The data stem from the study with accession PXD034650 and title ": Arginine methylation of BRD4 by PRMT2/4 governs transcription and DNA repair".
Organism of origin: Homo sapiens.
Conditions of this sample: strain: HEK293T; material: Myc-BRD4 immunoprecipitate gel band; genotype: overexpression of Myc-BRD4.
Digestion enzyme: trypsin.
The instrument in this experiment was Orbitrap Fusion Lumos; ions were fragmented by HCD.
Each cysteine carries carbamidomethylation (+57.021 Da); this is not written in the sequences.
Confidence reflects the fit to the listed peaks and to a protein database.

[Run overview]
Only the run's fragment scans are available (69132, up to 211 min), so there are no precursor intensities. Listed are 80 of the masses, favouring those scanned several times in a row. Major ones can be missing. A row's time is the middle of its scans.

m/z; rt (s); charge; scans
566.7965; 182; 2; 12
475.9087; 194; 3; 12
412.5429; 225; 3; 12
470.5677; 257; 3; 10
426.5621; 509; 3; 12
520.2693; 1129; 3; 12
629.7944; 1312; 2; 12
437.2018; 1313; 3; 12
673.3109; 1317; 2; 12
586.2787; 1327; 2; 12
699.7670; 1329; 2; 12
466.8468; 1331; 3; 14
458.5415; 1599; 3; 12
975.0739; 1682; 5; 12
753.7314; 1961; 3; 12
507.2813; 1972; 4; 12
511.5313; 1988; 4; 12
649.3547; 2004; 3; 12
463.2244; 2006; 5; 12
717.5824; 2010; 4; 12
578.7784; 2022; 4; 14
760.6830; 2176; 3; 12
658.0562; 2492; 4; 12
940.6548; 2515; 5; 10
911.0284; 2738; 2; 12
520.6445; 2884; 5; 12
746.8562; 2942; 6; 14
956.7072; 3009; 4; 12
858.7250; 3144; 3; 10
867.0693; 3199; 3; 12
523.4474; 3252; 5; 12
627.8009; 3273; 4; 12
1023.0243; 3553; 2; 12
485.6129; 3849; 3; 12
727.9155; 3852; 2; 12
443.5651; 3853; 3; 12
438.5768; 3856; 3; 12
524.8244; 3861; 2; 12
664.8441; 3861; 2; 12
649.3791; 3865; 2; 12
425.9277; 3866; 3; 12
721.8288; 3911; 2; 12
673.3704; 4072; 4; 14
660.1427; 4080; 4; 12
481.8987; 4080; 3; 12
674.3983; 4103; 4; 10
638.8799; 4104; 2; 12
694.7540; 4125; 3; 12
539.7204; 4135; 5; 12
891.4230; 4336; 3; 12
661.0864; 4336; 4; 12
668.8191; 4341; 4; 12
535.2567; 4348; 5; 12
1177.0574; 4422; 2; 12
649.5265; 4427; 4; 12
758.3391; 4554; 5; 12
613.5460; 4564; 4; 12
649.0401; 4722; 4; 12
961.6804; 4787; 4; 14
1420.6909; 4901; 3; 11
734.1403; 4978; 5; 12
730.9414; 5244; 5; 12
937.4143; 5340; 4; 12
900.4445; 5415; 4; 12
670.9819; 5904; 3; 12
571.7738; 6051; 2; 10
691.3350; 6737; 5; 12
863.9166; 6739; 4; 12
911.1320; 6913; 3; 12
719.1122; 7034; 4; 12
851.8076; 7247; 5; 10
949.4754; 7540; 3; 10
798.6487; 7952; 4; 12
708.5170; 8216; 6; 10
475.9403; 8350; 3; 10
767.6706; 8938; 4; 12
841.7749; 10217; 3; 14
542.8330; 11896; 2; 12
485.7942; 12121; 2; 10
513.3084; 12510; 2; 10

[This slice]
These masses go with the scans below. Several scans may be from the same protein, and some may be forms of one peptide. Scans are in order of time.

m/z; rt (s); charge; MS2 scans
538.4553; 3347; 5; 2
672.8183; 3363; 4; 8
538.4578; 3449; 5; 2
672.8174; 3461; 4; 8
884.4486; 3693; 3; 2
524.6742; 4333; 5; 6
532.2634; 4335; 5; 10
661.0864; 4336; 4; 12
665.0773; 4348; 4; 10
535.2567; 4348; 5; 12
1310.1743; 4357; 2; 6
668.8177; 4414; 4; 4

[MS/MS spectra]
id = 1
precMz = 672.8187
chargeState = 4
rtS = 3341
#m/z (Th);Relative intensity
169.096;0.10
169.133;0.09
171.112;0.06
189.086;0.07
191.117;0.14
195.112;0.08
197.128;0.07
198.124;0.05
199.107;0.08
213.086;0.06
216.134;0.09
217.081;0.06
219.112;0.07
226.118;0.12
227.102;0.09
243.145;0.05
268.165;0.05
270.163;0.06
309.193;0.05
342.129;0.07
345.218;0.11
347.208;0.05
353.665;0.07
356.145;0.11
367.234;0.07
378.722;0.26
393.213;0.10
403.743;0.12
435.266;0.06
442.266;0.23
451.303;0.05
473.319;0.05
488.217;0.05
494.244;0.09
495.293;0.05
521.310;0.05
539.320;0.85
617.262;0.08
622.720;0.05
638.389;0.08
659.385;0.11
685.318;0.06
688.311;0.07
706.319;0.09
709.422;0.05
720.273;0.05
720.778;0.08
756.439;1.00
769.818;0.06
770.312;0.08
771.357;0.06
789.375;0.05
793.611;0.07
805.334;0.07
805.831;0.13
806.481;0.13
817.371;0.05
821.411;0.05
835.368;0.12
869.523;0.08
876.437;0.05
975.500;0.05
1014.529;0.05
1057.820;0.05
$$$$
Ion assignments: [(345.218, "y3+"), (442.266, "y4+"), (539.320, "y5+"), (270.163, "y5++"), (638.389, "y6+"), (709.422, "y7+"), (806.481, "y8+"), (403.743, "y8++"), (219.112, "b2+"), (347.208, "b3+"), (494.244, "b4+"), (706.319, "b6+"), (353.665, "b6++"), (835.368, "b7+"), (720.273, "b12++"), (805.334, "b14++"), (521.310, "y5-H2O+"), (688.311, "b6-H2O+"), (191.117, "a2+"), (268.165, "internal-PAV"), (342.129, "internal-PDE"), (356.145, "internal-EPE"), (367.234, "internal-PVVA"), (393.213, "internal-PPPT"), (488.217, "internal-KM(+15.99)PD"), (720.778, "b12++ 13C"), (805.831, "b14++ 13C")]
Plausible peptides:
#1 FAKM(+15.99)PDEPEEPVVAVSSPAVPPPTK + an iron(III) ion in place of three protons (+52.911 Da) (site open) - 90%

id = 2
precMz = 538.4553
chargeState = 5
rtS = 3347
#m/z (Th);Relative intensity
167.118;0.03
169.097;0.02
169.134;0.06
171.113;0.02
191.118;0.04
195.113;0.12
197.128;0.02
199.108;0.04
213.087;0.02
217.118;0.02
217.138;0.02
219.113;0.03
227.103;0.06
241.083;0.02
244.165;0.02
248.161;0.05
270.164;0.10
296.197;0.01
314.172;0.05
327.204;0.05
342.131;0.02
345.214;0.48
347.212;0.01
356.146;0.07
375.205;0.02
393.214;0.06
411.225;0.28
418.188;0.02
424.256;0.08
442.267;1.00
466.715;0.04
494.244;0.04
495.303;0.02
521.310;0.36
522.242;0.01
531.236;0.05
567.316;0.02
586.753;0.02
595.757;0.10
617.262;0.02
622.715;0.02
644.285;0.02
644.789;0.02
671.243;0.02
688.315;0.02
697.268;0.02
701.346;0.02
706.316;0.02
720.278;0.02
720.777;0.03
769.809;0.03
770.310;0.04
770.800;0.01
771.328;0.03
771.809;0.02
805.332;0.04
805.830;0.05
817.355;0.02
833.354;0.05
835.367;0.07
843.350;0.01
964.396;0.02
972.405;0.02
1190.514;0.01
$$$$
Same neutral mass and time as scan 1, whose b4+, b6+, b7+, b12++, b14++, y3+, y4+ and y5++ are here too. So it is probably the same peptide, although on its own this scan gives no match.
Ion assignments: nothing assigned
Plausible peptides: no reliable match

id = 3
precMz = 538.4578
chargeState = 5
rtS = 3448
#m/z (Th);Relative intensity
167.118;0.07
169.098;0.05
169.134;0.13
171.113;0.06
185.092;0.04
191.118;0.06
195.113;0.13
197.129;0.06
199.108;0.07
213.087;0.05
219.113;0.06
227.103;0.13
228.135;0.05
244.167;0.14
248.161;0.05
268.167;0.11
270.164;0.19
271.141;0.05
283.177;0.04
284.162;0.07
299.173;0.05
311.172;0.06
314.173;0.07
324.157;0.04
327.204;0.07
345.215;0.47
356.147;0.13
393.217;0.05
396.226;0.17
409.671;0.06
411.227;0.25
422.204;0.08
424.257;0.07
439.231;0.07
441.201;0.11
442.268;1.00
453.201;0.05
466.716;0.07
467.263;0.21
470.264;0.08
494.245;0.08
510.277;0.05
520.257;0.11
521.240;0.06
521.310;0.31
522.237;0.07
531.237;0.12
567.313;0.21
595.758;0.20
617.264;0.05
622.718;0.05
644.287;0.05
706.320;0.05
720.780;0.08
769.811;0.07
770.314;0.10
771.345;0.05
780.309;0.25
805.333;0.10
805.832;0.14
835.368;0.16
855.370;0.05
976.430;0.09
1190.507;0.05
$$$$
Ion assignments: nothing assigned
Plausible peptides: unknown

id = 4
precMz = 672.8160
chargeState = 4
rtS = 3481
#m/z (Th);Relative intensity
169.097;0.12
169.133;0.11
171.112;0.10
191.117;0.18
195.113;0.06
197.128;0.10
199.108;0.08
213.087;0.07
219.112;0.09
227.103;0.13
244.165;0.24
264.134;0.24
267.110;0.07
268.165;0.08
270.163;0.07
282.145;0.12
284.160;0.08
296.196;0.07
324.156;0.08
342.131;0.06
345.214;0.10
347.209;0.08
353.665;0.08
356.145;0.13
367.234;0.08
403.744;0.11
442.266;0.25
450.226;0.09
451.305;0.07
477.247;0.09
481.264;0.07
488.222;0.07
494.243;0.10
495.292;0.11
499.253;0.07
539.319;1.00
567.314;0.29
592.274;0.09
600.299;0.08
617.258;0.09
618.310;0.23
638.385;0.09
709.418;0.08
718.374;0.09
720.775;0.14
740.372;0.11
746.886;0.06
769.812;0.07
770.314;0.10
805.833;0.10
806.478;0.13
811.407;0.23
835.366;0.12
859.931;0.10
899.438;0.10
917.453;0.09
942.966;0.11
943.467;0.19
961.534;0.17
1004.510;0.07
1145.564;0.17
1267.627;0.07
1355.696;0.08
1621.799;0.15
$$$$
Same precursor as scan 1, but 2 min later. The peaks in common include that scan's y3+, y4+, y5+, y5++, y6+, y7+, y8+ and y8++.
Ion assignments: [(345.214, "y3+"), (442.266, "y4+"), (539.319, "y5+"), (270.163, "y5++"), (638.385, "y6+"), (709.418, "y7+"), (806.478, "y8+"), (403.744, "y8++"), (219.112, "b2+"), (347.209, "b3+"), (494.243, "b4+"), (353.665, "b6++"), (835.366, "b7+"), (769.812, "b13++"), (567.314, "y12-NH3++"), (191.117, "a2+"), (268.165, "internal-PAV"), (296.196, "internal-PVV"), (342.131, "internal-PDE"), (356.145, "internal-EPE"), (367.234, "internal-PVVA"), (770.314, "b13++ 13C")]
Plausible peptides:
#1 FAKM(+15.99)PDEPEEPVVAVSSPAVPPPTK with an iron(III) ion in place of three protons (+52.911 Da) (unlocalised) - 90%

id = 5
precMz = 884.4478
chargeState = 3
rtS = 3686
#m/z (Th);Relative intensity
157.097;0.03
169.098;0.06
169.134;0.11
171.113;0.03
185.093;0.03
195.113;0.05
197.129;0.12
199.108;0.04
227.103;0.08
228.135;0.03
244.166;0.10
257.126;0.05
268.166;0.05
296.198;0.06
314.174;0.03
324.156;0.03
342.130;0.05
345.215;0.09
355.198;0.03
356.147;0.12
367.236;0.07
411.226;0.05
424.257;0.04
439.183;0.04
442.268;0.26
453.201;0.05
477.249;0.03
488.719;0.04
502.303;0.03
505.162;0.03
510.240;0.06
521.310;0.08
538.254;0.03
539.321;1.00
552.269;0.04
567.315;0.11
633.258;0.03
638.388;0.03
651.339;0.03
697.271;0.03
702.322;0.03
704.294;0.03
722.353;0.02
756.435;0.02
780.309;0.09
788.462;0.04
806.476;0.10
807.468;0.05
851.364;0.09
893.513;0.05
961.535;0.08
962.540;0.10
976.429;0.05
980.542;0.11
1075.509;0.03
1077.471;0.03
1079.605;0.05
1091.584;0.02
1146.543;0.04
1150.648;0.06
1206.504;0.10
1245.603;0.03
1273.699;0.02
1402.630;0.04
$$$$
Against scan 4, the neutral mass is about 36.91 Da lighter. Shared peaks include scan 4's y3+, y4+, y5+, y6+ and y8+.
Ion assignments: [(345.215, "y3+"), (442.268, "y4+"), (539.321, "y5+"), (638.388, "y6+"), (806.476, "y8+"), (893.513, "y9+"), (980.542, "y10+"), (1079.605, "y11+"), (1150.648, "y12+"), (510.240, "b4+"), (851.364, "b7+"), (1077.471, "b9+"), (1206.504, "b10+"), (1402.630, "b12+"), (424.257, "y4-H2O+"), (521.310, "y5-H2O+"), (788.462, "y8-H2O+"), (962.540, "y10-H2O+"), (567.315, "y12-NH3++"), (157.097, "internal-SP-CO"), (169.098, "internal-PA"), (169.134, "internal-PV-CO"), (171.113, "internal-VA"), (185.093, "internal-SP"), (195.113, "internal-PP"), (197.129, "internal-PV"), (199.108, "internal-PT"), (227.103, "internal-EP"), (268.166, "internal-PAV"), (296.198, "internal-PVV"), (342.130, "internal-PDE"), (355.198, "internal-SPAV"), (356.147, "internal-EPE"), (367.236, "internal-PVVA"), (439.183, "internal-PDEP"), (453.201, "internal-PEEP"), (505.162, "internal-M(+31.99)PDE"), (552.269, "internal-PEEPV"), (651.339, "internal-PEEPVV"), (697.271, "internal-PDEPEE")]
Plausible peptides:
#1 FAKM(+31.99)PDEPEEPVVAVSSPAVPPPTK - 85%

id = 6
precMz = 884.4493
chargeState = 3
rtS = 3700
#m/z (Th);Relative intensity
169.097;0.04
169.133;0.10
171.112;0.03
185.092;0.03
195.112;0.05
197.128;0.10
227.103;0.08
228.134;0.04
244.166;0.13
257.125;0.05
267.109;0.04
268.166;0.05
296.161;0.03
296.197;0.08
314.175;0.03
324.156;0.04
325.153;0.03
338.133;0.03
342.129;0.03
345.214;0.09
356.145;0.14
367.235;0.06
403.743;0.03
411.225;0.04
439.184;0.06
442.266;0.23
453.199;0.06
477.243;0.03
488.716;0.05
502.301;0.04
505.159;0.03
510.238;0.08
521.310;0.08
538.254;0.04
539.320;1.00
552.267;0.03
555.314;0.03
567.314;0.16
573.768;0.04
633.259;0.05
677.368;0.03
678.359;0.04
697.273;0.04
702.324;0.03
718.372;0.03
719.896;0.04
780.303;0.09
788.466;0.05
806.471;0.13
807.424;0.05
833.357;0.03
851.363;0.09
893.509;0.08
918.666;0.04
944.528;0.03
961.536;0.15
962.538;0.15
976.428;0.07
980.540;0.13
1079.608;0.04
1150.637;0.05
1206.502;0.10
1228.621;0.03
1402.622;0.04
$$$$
The same precursor as scan 5 and at about the same time. Recurring here: scan 5's y3+, y4+, y5+, y8+, y9+, y10+, y11+ and y12+.
Ion assignments: [(345.214, "y3+"), (442.266, "y4+"), (539.320, "y5+"), (806.471, "y8+"), (403.743, "y8++"), (893.509, "y9+"), (980.540, "y10+"), (1079.608, "y11+"), (1150.637, "y12+"), (510.238, "b4+"), (851.363, "b7+"), (1206.502, "b10+"), (1402.622, "b12+"), (521.310, "y5-H2O+"), (788.466, "y8-H2O+"), (962.538, "y10-H2O+"), (567.314, "y12-NH3++"), (833.357, "b7-H2O+"), (169.097, "internal-PA"), (169.133, "internal-PV-CO"), (171.112, "internal-VA"), (185.092, "internal-SP"), (195.112, "internal-PP"), (197.128, "internal-PV"), (227.103, "internal-EP"), (268.166, "internal-PAV"), (296.161, "internal-PPT"), (296.197, "internal-PVV"), (338.133, "internal-EPE-H2O"), (342.129, "internal-PDE"), (356.145, "internal-EPE"), (367.235, "internal-PVVA"), (439.184, "internal-PDEP"), (453.199, "internal-PEEP"), (505.159, "internal-M(+31.99)PDE"), (552.267, "internal-PEEPV"), (697.273, "internal-PDEPEE")]
Plausible peptides:
#1 FAKM(+31.99)PDEPEEPVVAVSSPAVPPPTK - 85%

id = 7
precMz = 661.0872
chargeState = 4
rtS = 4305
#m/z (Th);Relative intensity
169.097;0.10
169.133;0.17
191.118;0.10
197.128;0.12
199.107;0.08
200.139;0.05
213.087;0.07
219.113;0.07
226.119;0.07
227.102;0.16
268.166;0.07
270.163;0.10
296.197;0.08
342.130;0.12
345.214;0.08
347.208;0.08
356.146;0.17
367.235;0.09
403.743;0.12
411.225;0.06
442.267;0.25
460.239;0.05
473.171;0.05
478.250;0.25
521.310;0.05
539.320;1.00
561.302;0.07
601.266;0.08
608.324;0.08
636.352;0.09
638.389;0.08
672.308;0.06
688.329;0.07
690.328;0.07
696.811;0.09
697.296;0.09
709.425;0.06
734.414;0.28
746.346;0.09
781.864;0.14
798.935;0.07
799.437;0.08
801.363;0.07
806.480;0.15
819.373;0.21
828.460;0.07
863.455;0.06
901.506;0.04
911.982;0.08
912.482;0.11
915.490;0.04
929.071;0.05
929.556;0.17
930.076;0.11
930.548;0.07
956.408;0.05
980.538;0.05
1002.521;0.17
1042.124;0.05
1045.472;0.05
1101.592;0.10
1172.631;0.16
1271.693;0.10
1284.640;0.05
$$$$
Ion assignments: nothing assigned
Plausible peptides: no peptide assigned

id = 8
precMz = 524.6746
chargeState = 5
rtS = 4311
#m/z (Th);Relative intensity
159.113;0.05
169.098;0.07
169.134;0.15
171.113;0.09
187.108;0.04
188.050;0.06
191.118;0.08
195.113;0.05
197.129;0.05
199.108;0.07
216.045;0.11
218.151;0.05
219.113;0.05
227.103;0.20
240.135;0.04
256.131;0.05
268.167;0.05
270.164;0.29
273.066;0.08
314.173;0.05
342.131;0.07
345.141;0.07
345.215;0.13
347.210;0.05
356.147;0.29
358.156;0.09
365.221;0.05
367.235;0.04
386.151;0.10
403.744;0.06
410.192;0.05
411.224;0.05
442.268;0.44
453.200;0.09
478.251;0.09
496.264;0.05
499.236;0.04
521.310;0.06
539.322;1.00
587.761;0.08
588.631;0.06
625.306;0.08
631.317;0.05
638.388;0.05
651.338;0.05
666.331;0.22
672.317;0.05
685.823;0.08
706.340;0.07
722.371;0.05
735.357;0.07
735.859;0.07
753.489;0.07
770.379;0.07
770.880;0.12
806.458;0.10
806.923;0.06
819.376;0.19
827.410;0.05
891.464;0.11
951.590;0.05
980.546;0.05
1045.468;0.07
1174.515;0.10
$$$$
Relative to scan 5, the neutral mass is about 31.98 Da lighter. Shared peaks include that scan's y3+, y4+, y5+, y6+ and y10+. Moved by the same mass: scan 5's b4+ to 478.251, b7+ to 819.376, b9+ to 1045.468, b10+ to 1174.515.
Ion assignments: [(345.215, "y3+"), (442.268, "y4+"), (539.322, "y5+"), (270.164, "y5++"), (638.388, "y6+"), (403.744, "y8++"), (980.546, "y10+"), (219.113, "b2+"), (347.210, "b3+"), (478.251, "b4+"), (819.376, "b7+"), (410.192, "b7++"), (1045.468, "b9+"), (1174.515, "b10+"), (587.761, "b10++"), (685.823, "b12++"), (735.357, "b13++"), (770.880, "b14++"), (521.310, "y5-H2O+"), (672.317, "b6-H2O+"), (191.118, "a2+"), (159.113, "internal-VS-CO"), (169.098, "internal-PA"), (169.134, "internal-PV-CO"), (171.113, "internal-VA"), (187.108, "internal-VS"), (195.113, "internal-PP"), (197.129, "internal-PV"), (199.108, "internal-PT"), (227.103, "internal-EP"), (256.131, "internal-SPA"), (268.167, "internal-PAV"), (342.131, "internal-PDE"), (356.147, "internal-EPE"), (365.221, "internal-PAVP"), (367.235, "internal-PVVA"), (453.200, "internal-PEEP"), (651.338, "internal-PEEPVV"), (735.859, "b13++ 13C")]
Plausible peptides:
#1 FAKMPDEPEEPVVAVSSPAVPPPTK - 99%

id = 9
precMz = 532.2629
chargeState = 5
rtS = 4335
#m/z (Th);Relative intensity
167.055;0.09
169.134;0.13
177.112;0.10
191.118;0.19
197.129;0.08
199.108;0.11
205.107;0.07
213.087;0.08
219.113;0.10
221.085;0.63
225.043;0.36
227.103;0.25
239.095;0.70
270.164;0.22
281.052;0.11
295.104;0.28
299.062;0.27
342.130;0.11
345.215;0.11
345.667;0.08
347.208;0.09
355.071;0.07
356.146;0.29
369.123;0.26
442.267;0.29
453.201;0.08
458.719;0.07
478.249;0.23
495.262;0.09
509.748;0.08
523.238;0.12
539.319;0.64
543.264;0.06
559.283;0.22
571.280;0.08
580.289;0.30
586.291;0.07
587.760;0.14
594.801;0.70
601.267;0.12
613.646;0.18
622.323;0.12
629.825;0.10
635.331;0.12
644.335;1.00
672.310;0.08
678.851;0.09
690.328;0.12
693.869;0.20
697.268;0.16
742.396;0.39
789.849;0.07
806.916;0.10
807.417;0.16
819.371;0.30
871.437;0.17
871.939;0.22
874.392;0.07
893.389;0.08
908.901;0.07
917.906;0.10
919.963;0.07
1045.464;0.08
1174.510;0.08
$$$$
Ion assignments: nothing assigned
Plausible peptides: none found

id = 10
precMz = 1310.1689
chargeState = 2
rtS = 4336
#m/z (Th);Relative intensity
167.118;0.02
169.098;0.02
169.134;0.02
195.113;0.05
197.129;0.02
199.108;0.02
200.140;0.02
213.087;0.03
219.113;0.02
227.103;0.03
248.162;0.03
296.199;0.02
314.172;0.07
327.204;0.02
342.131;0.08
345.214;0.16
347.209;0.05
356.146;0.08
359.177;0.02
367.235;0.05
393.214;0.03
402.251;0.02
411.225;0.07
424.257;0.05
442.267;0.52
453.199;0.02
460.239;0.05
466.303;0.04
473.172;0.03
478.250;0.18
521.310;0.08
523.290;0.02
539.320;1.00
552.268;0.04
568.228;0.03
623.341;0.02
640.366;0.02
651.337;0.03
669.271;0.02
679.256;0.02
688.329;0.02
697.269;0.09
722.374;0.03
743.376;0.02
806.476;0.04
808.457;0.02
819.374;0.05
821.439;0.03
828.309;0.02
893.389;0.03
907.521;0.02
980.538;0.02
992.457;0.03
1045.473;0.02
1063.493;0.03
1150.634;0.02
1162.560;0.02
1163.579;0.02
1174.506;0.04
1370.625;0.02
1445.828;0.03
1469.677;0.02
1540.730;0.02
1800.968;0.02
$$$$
Same neutral mass as scan 8, in a different charge state and at about the same time. The peaks in common include scan 8's b4+, b7+, b9+, b10+, y3+, y4+, y5+ and y10+.
Ion assignments: [(248.162, "y2+"), (345.214, "y3+"), (442.267, "y4+"), (539.320, "y5+"), (806.476, "y8+"), (980.538, "y10+"), (1150.634, "y12+"), (1445.828, "y15+"), (1800.968, "y18+"), (219.113, "b2+"), (347.209, "b3+"), (478.250, "b4+"), (819.374, "b7+"), (1045.473, "b9+"), (1174.506, "b10+"), (1370.625, "b12+"), (1469.677, "b13+"), (1540.730, "b14+"), (327.204, "y3-H2O+"), (424.257, "y4-H2O+"), (521.310, "y5-H2O+"), (460.239, "b4-H2O+"), (167.118, "internal-PP-CO"), (169.098, "internal-PA"), (169.134, "internal-PV-CO"), (195.113, "internal-PP"), (197.129, "internal-PV"), (199.108, "internal-PT"), (200.140, "internal-AK"), (213.087, "internal-PD"), (227.103, "internal-EP"), (296.199, "internal-PVV"), (342.131, "internal-PDE"), (356.146, "internal-EPE"), (367.235, "internal-PVVA"), (393.214, "internal-PPPT"), (453.199, "internal-PEEP"), (466.303, "internal-PVVAV"), (473.172, "internal-MPDE"), (552.268, "internal-PEEPV"), (568.228, "internal-PDEPE"), (651.337, "internal-PEEPVV"), (697.269, "internal-PDEPEE")]
Plausible peptides:
#1 FAKMPDEPEEPVVAVSSPAVPPPTK - 99%

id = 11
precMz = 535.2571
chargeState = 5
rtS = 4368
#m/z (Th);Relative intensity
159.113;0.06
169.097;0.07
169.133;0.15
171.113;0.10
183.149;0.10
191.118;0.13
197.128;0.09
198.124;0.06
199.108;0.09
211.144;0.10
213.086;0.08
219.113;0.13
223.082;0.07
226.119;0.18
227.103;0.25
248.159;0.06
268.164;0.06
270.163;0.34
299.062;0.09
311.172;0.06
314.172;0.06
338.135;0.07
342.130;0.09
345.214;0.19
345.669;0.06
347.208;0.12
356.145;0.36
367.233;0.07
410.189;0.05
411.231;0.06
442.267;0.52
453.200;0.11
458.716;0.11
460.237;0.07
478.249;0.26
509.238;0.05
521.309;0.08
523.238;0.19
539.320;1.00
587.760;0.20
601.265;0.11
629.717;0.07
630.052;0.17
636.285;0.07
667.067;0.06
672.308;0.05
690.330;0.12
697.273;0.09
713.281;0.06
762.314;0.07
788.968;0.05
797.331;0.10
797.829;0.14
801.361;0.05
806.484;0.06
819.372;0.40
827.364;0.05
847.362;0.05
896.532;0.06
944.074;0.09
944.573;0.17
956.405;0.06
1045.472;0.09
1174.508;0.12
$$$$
Ion assignments: nothing assigned
Plausible peptides: unknown

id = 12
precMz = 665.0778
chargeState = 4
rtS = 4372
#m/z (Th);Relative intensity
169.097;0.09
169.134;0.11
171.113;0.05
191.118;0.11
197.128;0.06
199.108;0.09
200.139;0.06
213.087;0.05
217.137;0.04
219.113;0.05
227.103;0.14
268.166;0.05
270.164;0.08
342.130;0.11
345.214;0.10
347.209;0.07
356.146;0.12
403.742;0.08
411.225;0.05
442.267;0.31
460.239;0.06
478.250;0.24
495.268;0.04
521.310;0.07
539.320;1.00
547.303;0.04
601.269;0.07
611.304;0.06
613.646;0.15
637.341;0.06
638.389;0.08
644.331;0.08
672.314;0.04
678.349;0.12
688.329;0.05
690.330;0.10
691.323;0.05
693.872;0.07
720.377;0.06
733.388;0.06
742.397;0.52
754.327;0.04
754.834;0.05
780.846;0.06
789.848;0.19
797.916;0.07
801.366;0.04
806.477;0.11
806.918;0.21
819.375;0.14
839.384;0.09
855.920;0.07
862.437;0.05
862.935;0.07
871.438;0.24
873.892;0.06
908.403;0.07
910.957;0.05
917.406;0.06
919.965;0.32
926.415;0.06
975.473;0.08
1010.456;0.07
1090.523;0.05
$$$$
Ion assignments: nothing assigned
Plausible peptides: no peptide assigned

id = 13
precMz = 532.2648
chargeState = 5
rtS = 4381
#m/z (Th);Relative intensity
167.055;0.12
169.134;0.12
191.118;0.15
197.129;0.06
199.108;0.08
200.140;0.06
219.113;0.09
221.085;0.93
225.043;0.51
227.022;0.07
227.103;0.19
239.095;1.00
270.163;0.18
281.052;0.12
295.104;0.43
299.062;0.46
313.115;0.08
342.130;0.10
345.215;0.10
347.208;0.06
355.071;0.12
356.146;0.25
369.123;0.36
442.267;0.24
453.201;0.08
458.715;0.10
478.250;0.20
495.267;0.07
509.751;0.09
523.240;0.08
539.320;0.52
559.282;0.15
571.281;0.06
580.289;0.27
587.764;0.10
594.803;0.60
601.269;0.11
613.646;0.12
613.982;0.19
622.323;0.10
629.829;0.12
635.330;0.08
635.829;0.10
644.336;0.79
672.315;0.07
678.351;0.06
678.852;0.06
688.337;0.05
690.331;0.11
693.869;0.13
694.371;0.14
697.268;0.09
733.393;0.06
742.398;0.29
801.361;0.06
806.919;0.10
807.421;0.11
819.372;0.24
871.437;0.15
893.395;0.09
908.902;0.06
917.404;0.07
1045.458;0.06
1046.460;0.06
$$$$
Ion assignments: nothing assigned
Plausible peptides: no confident match

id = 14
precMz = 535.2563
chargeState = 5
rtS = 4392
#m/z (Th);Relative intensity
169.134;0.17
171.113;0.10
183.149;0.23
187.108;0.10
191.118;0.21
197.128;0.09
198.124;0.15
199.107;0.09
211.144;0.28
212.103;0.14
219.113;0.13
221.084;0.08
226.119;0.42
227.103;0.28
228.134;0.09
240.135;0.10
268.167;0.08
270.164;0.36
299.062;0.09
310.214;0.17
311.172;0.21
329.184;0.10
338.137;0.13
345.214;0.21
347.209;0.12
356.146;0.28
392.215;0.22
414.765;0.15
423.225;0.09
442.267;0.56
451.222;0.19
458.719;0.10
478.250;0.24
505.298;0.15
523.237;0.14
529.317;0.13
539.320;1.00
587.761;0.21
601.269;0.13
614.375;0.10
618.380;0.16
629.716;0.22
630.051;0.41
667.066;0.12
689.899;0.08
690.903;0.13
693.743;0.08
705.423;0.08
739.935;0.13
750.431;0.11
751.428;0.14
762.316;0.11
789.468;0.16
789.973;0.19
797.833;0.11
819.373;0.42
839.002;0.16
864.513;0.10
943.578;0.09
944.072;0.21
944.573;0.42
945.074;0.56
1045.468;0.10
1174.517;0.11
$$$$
Ion assignments: nothing assigned
Plausible peptides: not identified

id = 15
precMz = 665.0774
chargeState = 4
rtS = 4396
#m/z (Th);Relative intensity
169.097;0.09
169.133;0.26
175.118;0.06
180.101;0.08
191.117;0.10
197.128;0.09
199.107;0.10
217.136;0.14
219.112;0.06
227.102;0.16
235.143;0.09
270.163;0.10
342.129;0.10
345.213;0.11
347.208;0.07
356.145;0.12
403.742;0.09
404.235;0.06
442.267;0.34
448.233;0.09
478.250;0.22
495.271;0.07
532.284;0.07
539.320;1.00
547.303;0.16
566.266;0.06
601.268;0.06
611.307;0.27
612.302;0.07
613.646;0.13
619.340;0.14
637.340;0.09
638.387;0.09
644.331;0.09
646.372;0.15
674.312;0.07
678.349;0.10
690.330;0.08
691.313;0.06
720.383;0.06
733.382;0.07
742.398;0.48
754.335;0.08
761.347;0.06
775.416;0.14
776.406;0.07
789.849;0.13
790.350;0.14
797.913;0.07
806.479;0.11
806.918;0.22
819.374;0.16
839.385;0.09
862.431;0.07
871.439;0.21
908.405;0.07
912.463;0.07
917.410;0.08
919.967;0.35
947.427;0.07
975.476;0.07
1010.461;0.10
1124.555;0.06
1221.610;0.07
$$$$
Ion assignments: nothing assigned
Plausible peptides: not identified

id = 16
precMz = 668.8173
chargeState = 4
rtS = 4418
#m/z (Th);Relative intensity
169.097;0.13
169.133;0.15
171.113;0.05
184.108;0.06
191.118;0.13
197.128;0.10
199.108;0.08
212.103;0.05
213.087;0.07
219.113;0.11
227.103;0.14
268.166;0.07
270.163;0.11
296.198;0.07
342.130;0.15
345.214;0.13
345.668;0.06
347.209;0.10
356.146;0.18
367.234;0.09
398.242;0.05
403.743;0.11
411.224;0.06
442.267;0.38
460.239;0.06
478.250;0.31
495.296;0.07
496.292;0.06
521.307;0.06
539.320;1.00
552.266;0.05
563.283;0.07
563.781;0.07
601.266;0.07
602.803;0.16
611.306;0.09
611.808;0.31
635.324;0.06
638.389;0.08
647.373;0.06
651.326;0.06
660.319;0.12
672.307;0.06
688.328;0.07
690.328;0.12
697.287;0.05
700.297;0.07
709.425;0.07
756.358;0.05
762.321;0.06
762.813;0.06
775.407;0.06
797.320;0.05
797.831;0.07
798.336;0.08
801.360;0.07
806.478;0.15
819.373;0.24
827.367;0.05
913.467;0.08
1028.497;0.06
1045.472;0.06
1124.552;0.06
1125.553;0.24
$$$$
Relative to scan 4, the neutral mass is about 15.99 Da lighter. Shared peaks include that scan's y3+, y4+, y5+, y5++, y6+, y7+, y8+ and y8++. Moved by the same mass, divided by the ion's charge: scan 4's b4+ to 478.250, b6++ to 345.668, b7+ to 819.373.
Ion assignments: [(345.214, "y3+"), (442.267, "y4+"), (539.320, "y5+"), (270.163, "y5++"), (638.389, "y6+"), (709.425, "y7+"), (806.478, "y8+"), (403.743, "y8++"), (219.113, "b2+"), (347.209, "b3+"), (478.250, "b4+"), (690.328, "b6+"), (345.668, "b6++"), (819.373, "b7+"), (1045.472, "b9+"), (521.307, "y5-H2O+"), (460.239, "b4-H2O+"), (801.360, "b7-H2O+"), (191.118, "a2+"), (169.097, "internal-PA"), (169.133, "internal-PV-CO"), (171.113, "internal-VA"), (197.128, "internal-PV"), (199.108, "internal-PT"), (213.087, "internal-PD"), (227.103, "internal-EP"), (268.166, "internal-PAV"), (296.198, "internal-PVV"), (342.130, "internal-PDE"), (356.146, "internal-EPE"), (367.234, "internal-PVVA")]
Plausible peptides:
#1 FAKMPDEPEEPVVAVSSPAVPPPTK + an iron(III) ion in place of three protons (+52.911 Da) (site open) - 90%

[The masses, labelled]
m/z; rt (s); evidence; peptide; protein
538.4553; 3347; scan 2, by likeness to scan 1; FAKM(+15.99)PDEPEEPVVAVSSPAVPPPTK and an iron(III) ion in place of three protons (+52.911 Da), position not fixed by the fragments; BRD4
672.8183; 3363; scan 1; FAKM(+15.99)PDEPEEPVVAVSSPAVPPPTK with an iron(III) ion in place of three protons (+52.911 Da); the site is not settled; BRD4
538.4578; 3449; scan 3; no label; -
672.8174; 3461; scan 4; FAKM(+15.99)PDEPEEPVVAVSSPAVPPPTK with an iron(III) ion in place of three protons (+52.911 Da) (unlocalised); BRD4
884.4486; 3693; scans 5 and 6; FAKM(+31.99)PDEPEEPVVAVSSPAVPPPTK; BRD4
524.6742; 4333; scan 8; FAKMPDEPEEPVVAVSSPAVPPPTK; BRD4
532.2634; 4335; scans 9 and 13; no label; -
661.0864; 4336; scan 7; no label; -
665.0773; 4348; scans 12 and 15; no label; -
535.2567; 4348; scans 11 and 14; no label; -
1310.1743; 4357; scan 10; FAKMPDEPEEPVVAVSSPAVPPPTK; BRD4
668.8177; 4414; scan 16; FAKMPDEPEEPVVAVSSPAVPPPTK + an iron(III) ion in place of three protons (+52.911 Da) (site open); BRD4